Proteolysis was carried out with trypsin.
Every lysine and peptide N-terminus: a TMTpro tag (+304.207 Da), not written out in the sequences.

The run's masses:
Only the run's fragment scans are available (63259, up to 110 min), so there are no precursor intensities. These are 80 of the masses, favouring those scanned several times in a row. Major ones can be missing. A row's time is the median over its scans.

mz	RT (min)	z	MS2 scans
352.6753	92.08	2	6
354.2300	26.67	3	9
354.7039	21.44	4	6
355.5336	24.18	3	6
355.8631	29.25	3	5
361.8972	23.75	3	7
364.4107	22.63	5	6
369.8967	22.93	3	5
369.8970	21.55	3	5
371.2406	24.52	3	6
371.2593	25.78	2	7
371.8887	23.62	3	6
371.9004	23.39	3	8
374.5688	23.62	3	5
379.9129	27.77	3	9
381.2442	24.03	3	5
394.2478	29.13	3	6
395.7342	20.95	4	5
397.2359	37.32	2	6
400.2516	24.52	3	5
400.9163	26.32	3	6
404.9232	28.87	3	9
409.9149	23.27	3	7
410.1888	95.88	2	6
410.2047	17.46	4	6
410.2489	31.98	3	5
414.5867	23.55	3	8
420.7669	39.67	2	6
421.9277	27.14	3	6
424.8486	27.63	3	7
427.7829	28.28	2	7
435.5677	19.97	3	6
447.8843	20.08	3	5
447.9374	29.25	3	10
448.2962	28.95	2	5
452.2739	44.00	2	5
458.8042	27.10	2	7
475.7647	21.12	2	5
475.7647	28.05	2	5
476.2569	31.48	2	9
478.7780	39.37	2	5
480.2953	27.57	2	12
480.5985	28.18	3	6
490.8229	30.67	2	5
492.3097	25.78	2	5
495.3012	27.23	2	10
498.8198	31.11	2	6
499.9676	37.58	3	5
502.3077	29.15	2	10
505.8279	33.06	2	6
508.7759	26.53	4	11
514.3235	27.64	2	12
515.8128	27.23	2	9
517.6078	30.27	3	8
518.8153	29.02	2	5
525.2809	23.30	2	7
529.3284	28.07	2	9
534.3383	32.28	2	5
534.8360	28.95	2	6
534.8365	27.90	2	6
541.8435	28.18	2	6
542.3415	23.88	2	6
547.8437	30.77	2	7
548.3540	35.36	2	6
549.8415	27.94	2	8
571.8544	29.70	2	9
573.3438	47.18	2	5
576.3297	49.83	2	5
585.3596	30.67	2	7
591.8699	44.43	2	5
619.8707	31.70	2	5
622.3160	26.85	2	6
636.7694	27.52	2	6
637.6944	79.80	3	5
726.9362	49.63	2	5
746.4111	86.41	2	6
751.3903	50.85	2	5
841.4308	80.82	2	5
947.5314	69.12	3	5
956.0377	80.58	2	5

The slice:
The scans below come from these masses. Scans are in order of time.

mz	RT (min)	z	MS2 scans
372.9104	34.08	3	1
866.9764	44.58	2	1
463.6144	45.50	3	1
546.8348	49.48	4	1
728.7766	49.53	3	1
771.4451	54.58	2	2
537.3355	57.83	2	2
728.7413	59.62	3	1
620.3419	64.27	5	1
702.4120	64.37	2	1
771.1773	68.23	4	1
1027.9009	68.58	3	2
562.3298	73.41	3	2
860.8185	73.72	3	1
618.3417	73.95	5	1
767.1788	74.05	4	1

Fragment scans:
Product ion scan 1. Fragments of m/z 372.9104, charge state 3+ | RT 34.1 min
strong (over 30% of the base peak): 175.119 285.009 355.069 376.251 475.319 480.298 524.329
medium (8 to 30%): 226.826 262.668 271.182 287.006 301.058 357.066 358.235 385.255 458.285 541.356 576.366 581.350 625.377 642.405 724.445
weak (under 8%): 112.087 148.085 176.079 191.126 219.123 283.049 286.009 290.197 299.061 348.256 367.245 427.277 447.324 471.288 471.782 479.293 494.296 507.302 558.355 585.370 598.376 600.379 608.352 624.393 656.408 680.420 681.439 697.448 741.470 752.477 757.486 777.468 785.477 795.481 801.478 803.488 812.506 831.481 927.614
Best match: IGTRIPR (possible, 40%); or LGTRIPR (unlikely, 5%)
Explained peaks, assuming the first:
y1	175.119
y3	385.255
y4	541.356
y4(2+)	271.182
y5	642.405
b2	475.319
b3	576.366
y3-18	367.245
y4-17	524.329
y4-17(2+)	262.668
y5-18	624.393
y5-17	625.377
b3-18	558.355
a2	447.324
R-17 immonium	112.087

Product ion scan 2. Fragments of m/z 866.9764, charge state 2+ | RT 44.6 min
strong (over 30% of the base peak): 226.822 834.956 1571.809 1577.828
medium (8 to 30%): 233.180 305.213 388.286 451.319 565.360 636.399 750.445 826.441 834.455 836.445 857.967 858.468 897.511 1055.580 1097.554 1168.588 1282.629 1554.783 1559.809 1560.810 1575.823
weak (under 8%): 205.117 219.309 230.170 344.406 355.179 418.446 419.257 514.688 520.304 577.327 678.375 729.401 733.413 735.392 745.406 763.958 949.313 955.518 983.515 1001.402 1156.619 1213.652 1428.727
Best match: GGTGTGTFNANK (confident, 99%)
Explained peaks:
y1	451.319
y2	565.360
y3	636.399
y4	750.445
y5	897.511
y7	1055.580
y8	1156.619
y9	1213.652
b2	419.257
b3	520.304
b4	577.327
b5	678.375
b6	735.392
b7	836.445
b8	983.515
b9	1097.554
b10	1168.588
b11	1282.629
y4-17	733.413
a8	955.518
precursor-18(2+)	857.967
precursor-17(2+)	858.468
cleaved tag	305.213

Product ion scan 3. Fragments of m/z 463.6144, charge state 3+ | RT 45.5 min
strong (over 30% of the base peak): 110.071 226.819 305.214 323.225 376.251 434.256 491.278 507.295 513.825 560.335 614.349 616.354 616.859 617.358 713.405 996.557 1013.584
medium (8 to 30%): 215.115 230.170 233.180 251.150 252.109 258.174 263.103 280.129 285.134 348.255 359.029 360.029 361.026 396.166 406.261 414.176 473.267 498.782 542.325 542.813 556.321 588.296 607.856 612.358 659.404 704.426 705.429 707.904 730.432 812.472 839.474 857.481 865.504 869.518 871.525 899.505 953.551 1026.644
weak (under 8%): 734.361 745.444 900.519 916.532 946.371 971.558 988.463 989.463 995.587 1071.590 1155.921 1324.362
Best match: APSVTNALRR (confident, 99%)
Explained peaks:
y4(2+)	258.174
y6	730.432
y8	916.532
y9	1013.584
y9(2+)	507.295
b1	376.251
b3	560.335
b4	659.404
b9(2+)	607.856
y5-17	612.358
y6-17	713.405
y7-17	812.472
y8-17	899.505
y9-17	996.557
y9-17(2+)	498.782
b3-18	542.325
a1	348.255
cleaved tag	305.214

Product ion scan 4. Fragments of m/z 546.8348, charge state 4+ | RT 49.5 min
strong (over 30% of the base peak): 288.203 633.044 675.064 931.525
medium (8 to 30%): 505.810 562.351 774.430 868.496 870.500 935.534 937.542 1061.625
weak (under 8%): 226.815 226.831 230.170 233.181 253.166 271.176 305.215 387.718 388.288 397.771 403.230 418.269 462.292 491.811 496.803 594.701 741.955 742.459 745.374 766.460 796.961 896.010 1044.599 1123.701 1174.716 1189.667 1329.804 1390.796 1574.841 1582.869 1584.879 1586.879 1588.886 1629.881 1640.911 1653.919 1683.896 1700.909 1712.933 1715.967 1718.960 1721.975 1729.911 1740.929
Best match: GKESLPEKDLR (confident, 99%)
Explained peaks:
y2	288.203
y3	403.230
y4(2+)	418.269
y6	1061.625
y7	1174.716
y9	1390.796
b2(2+)	397.771
b3(2+)	462.292
b4(2+)	505.810
b5	1123.701
b5(2+)	562.351
b8(3+)	594.701
b9(3+)	633.044
y2-17	271.176
y6-17	1044.599
b4-18(2+)	496.803
internal PEKD	774.430
cleaved tag	305.215

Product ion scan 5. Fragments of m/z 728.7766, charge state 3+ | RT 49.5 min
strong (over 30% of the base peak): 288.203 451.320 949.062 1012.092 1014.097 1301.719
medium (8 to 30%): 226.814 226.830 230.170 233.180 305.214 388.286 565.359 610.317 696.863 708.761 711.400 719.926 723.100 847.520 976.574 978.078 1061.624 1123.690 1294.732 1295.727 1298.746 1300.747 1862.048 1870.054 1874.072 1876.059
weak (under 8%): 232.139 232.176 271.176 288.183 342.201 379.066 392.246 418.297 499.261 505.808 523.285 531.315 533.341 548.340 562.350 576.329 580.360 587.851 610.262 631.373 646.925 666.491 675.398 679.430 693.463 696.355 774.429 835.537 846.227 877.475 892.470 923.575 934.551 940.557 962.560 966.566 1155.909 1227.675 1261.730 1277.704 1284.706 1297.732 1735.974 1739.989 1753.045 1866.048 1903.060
Same neutral mass as scan 4, at another charge and at about the same time. Shared peaks include scan 4's b4(2+), b5, b5(2+), y2 and y6.
Best match: GKESLPEKDLR (confident, 99%)
Explained peaks:
y2	288.203
y4	835.537
y6	1061.624
y6(2+)	531.315
y7(2+)	587.851
y8	1261.730
y8(2+)	631.373
b3	923.575
b4(2+)	505.808
b5	1123.690
b5(2+)	562.350
b7(2+)	675.398
b9(2+)	949.062
y2-17	271.176
b9-17(2+)	940.557
precursor-17(3+)	723.100
internal PEKD	774.429
cleaved tag	305.214
Further peaks fit a co-eluting peptide: SMSPAVEK, charge 2, m/z 728.92; its peaks: y1 451.320, b2 523.285, y2 580.360, b3 610.317, y3 679.430, y5 847.520, b6 877.475, y6 934.551

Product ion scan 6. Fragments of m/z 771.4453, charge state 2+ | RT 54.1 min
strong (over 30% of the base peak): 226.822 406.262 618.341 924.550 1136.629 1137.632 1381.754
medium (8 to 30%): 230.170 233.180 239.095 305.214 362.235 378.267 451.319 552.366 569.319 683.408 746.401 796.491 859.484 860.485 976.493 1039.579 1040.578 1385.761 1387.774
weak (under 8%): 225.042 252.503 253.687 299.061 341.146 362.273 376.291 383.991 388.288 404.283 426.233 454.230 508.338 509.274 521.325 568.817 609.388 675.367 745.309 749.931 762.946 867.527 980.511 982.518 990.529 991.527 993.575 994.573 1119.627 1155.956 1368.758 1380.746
Best match: TPN[Deamidated]GAIMTK (confident, 99%)
Explained peaks:
y1	451.319
y2	552.366
y3	683.408
y4	796.491
y5	867.527
y6	924.550
y7	1039.579
y8	1136.629
y8(2+)	568.817
b1	406.262
b3	618.341
b4	675.367
b5	746.401
b6	859.484
b7	990.529
a1	378.267
internal PN[Deamidated]GA	341.146
internal PN[Deamidated]GAI	454.230
cleaved tag	305.214
b7+i	991.527

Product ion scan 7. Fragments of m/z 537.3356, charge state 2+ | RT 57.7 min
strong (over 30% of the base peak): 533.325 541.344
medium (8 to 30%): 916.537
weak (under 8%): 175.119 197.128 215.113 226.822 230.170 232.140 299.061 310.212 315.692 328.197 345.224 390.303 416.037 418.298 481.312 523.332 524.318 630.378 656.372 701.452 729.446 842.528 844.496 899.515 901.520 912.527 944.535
Best match: LDPVIGR (confident, 99%)
Explained peaks:
y1	175.119
y2	232.140
y3	345.224
y5	541.344
y6	656.372
b1	418.298
b2	533.325
b3	630.378
b4	729.446
b5	842.528
y2-17	215.113
y3-17	328.197
y5-17	524.318
a1	390.303
a4	701.452
internal PV	197.128
internal PVI	310.212

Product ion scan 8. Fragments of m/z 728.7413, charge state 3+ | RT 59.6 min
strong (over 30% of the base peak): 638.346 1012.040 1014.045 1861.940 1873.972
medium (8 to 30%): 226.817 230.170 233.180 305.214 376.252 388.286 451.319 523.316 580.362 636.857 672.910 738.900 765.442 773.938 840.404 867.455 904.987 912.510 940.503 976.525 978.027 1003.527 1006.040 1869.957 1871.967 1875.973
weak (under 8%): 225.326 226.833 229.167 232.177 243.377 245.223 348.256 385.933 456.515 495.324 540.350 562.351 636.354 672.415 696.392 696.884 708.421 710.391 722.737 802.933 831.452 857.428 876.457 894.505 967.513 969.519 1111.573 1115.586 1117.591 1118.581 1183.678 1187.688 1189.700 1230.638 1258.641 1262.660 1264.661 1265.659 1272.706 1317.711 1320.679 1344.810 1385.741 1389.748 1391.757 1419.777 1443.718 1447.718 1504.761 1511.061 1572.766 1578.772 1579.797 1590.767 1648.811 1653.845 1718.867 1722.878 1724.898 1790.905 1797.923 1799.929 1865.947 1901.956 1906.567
Best match: AFDSDKFGQEK (confident, 99%)
Explained peaks:
y1	451.319
y2	580.362
y3	708.421
y4	765.442
y5	912.510
y6	1344.810
y6(2+)	672.910
y8(2+)	773.938
y9(2+)	831.452
y10(2+)	904.987
b1	376.252
b2	523.316
b3	638.346
b5	840.404
b6	1272.706
b6(2+)	636.857
b7	1419.777
b7(2+)	710.391
b8(2+)	738.900
b9(2+)	802.933
b10(2+)	867.455
y2-18	562.351
y5-18	894.505
a1	348.256
a2	495.324
precursor-18(3+)	722.737
cleaved tag	305.214

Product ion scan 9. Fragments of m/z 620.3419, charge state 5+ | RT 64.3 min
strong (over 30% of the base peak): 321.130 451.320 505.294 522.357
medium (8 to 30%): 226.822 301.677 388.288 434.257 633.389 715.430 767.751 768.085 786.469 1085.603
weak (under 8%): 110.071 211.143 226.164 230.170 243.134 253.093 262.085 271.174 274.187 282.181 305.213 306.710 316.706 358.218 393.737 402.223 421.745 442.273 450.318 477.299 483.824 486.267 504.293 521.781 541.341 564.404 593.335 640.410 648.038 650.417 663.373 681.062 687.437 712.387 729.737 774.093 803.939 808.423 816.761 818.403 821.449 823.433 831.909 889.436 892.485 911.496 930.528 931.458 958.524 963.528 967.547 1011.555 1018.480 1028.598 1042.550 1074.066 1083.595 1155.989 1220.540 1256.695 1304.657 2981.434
Best match: EAPLAIELDHDKVM[Oxidation]NM[Oxidation]QAK (confident, 99%)
Explained peaks:
y1	451.320
y1(2+)	226.164
y2	522.357
y3	650.417
y5	911.496
b1	434.257
b2	505.294
b4	715.430
b5	786.469
b7	1028.598
b9	1256.695
b14(3+)	729.737
b15(3+)	767.751
b16(3+)	816.761
y3-17	633.389
a2	477.299
a4	687.437
internal PL	211.143
internal IE	243.134
internal DH	253.093
internal M[Oxidation]N	262.085
internal APL	282.181
H immonium	110.071
cleaved tag	305.213
b15(3+)+i	768.085

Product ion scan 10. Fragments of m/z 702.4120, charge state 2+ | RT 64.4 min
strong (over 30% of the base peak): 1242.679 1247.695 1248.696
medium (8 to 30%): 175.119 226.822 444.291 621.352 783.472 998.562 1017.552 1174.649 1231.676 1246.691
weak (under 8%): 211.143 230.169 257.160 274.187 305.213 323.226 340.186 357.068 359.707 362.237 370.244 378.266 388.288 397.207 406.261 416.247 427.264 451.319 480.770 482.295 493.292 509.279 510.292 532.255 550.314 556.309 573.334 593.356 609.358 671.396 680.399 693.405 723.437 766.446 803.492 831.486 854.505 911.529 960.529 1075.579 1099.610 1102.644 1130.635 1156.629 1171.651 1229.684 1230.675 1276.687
Best match: TSGAPLEGLVR (confident, 99%)
Explained peaks:
y1	175.119
y2	274.187
y4	444.291
y5	573.334
y7	783.472
y8	854.505
y9	911.529
y10	998.562
b1	406.261
b2	493.292
b3	550.314
b4	621.352
b6	831.486
b7	960.529
b8	1017.552
b9	1130.635
y2-17	257.160
y3-17	370.244
y4-17	427.264
y5-17	556.309
y7-17	766.446
a1	378.266
a4	593.356
a6	803.492
a9	1102.644
precursor-18(2+)	693.405
internal PLE	340.186
internal PLEG	397.207
internal PLEGL	510.292
internal PLEGLV	609.358
cleaved tag	305.213

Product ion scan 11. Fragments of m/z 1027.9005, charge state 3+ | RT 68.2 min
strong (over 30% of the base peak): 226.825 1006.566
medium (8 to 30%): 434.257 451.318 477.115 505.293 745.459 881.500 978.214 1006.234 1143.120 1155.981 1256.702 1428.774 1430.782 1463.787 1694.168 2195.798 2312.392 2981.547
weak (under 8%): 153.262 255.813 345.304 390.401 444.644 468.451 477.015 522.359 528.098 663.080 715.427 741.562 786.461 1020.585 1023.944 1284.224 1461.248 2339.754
Compared with scan 9, the neutral mass is about 15.99 Da lighter. The peaks in common include scan 9's b1, b2, b4, b5, b9, y1 and y2.
Best match: EAPLAIELDHDKVMNM[Oxidation]QAK (probable, 85%); or EAPLAIELDHDKVM[Oxidation]NMQAK (unlikely, 15%)
Explained peaks, assuming the first:
y1	451.318
y2	522.359
b1	434.257
b2	505.293
b4	715.427
b5	786.461
b9	1256.702
b13(2+)	1020.585
b15(2+)	1143.120
precursor-64(3+)	1006.566

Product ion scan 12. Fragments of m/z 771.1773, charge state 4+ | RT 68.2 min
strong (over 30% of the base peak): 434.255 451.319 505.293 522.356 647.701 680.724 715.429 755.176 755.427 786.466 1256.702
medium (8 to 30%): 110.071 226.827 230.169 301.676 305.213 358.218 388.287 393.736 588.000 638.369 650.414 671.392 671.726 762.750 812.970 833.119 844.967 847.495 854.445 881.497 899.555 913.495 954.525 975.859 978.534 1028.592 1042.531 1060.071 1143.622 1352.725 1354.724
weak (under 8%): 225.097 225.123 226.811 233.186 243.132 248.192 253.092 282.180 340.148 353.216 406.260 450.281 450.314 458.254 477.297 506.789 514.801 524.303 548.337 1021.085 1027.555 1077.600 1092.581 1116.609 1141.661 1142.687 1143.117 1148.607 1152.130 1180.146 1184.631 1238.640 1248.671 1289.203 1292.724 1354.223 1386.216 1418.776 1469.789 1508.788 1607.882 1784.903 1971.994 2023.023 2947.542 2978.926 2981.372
Same neutral mass as scan 11, in a different charge state and at about the same time. The peaks in common include scan 11's b1, b2, b4, b5, b9, b15(2+), y1 and y2.
Best match: EAPLAIELDHDKVMNM[Oxidation]QAK (probable, 90%); or EAPLAIELDHDKVM[Oxidation]NMQAK (unlikely, 10%)
Explained peaks, assuming the first:
y1	451.319
y2	522.356
y3	650.414
y6	1042.531
y9(2+)	844.967
y10(2+)	913.495
y12(2+)	1027.555
y14(2+)	1148.607
y17(2+)	1289.203
b1	434.255
b2	505.293
b4	715.429
b5	786.466
b6	899.555
b7	1028.592
b9	1256.702
b11	1508.788
b12(3+)	647.701
b13(3+)	680.724
b15(2+)	1143.117
y5-64	847.495
y6-64	978.534
y7-64	1077.600
y9-64(2+)	812.970
y10-64(2+)	881.497
y14-64(2+)	1116.609
a1	406.260
a2	477.297
precursor-64(4+)	755.176
internal DH-28	225.097
internal IE-18	225.123
internal IE	243.132
internal DH	253.092
internal APL	282.180
internal APLA	353.216
internal PLAIE	524.303
internal DK	548.337
H immonium	110.071
cleaved tag	305.213
precursor-64(4+)+i	755.427
b15(2+)+i	1143.622

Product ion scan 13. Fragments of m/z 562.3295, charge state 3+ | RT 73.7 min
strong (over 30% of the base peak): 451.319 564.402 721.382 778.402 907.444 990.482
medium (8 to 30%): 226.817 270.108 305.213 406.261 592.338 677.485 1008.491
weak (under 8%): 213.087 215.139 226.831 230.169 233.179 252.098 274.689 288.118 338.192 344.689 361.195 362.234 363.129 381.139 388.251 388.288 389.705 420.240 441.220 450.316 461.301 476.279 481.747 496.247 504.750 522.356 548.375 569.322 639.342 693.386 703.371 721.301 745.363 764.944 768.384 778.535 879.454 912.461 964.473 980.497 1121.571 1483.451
Best match: TWEGETLLK (confident, 99%)
Explained peaks:
y1	451.319
y2	564.402
y3	677.485
y4	778.535
b1	406.261
b2	592.338
b3	721.382
b4	778.402
b5	907.444
b6	1008.491
b7	1121.571
b3-18	703.371
b6-18	990.482
a3	693.386
a5	879.454
a6	980.497
internal TL	215.139
internal GET-18	270.108
internal GET	288.118
cleaved tag	305.213

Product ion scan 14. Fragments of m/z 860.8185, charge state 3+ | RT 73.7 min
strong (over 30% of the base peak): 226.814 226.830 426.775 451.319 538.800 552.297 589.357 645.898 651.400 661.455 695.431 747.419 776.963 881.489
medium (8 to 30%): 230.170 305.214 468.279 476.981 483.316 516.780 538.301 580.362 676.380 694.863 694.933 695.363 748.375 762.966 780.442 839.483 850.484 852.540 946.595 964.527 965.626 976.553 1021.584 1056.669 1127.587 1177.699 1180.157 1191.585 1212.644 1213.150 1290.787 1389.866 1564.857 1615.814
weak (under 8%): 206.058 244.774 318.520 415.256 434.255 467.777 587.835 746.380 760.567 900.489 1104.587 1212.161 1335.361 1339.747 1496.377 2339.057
Best match: KDLPDLVYM[Oxidation]TEAEK (confident, 99%)
Explained peaks:
y1	451.319
y2	580.362
y3	651.400
y4	780.442
y5	881.489
y7	1191.585
y11	1615.814
b2	852.540
b2(2+)	426.775
b3	965.626
b3(2+)	483.316
b5	1177.699
b5(2+)	589.357
b6	1290.787
b6(2+)	645.898
b7	1389.866
b7(2+)	695.431
b8(2+)	776.963
b9(2+)	850.484
y6-64	964.527
y7-64	1127.587
y9-64	1339.747
precursor-64(3+)	839.483
cleaved tag	305.214

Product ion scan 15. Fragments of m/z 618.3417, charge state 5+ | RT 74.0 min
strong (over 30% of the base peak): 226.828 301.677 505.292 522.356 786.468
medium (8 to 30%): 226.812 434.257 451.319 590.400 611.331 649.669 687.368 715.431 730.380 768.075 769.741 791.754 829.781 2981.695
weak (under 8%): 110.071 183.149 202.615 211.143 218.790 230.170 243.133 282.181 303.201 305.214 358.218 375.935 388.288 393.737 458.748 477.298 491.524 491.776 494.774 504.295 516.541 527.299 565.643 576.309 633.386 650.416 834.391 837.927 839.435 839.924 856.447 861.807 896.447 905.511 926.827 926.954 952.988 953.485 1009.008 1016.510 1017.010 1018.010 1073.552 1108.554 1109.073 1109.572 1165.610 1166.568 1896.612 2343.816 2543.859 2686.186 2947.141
Best match: unassigned

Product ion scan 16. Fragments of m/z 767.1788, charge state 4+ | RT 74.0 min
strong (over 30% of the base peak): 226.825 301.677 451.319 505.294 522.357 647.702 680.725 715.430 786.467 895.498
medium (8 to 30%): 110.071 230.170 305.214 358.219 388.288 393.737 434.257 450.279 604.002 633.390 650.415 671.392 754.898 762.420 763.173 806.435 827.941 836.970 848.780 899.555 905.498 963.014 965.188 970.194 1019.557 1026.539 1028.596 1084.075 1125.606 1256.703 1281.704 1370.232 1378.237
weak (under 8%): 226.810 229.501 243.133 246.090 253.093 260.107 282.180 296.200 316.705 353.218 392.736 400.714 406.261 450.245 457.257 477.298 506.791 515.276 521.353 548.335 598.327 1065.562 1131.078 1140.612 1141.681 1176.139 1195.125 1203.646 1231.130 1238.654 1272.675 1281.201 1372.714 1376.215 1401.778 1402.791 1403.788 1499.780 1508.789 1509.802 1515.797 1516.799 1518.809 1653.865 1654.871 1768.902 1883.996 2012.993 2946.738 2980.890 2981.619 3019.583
Against scan 11, this peptide measures about 15.99 Da lighter. Shared peaks include that scan's b1, b2, b4, b5, b9, y1 and y2.
Best match: EAPLAIELDHDKVMNMQAK (confident, 99%)
Explained peaks:
y1	451.319
y2	522.357
y3	650.415
y5	895.498
y6	1026.539
y7	1125.606
y9(2+)	836.970
y10(2+)	905.498
y10(3+)	604.002
y11(2+)	963.014
y12(2+)	1019.557
y13(2+)	1084.075
y14(2+)	1140.612
y15(2+)	1176.139
y17(2+)	1281.201
b1	434.257
b2	505.294
b4	715.430
b5	786.467
b6	899.555
b7	1028.596
b8	1141.681
b9	1256.703
b11	1508.789
b11(2+)	754.898
b12(3+)	647.702
b13(3+)	680.725
b15(3+)	762.420
b17(2+)	1272.675
b17(3+)	848.780
y3-17	633.390
a1	406.261
a2	477.298
internal IE	243.133
internal MN	246.090
internal DH	253.093
internal MQ	260.107
internal APL	282.180
internal APLA	353.218
internal DK	548.335
H immonium	110.071
cleaved tag	305.214
y17(2+)+i	1281.704
b11+i	1509.802

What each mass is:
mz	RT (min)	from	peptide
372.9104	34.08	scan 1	IGTRIPR (only a guess)
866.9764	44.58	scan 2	GGTGTGTFNANK
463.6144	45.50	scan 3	APSVTNALRR
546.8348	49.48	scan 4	GKESLPEKDLR
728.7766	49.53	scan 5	GKESLPEKDLR
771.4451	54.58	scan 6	TPN[Deamidated]GAIMTK
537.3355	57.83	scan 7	LDPVIGR
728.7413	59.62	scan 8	AFDSDKFGQEK
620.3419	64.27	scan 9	EAPLAIELDHDKVM[Oxidation]NM[Oxidation]QAK
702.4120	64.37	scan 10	TSGAPLEGLVR
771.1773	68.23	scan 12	EAPLAIELDHDKVMNM[Oxidation]QAK (site uncertain)
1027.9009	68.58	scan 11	EAPLAIELDHDKVMNM[Oxidation]QAK (site uncertain)
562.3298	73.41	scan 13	TWEGETLLK
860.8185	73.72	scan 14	KDLPDLVYM[Oxidation]TEAEK
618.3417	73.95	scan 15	unassigned
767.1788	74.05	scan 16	EAPLAIELDHDKVMNMQAK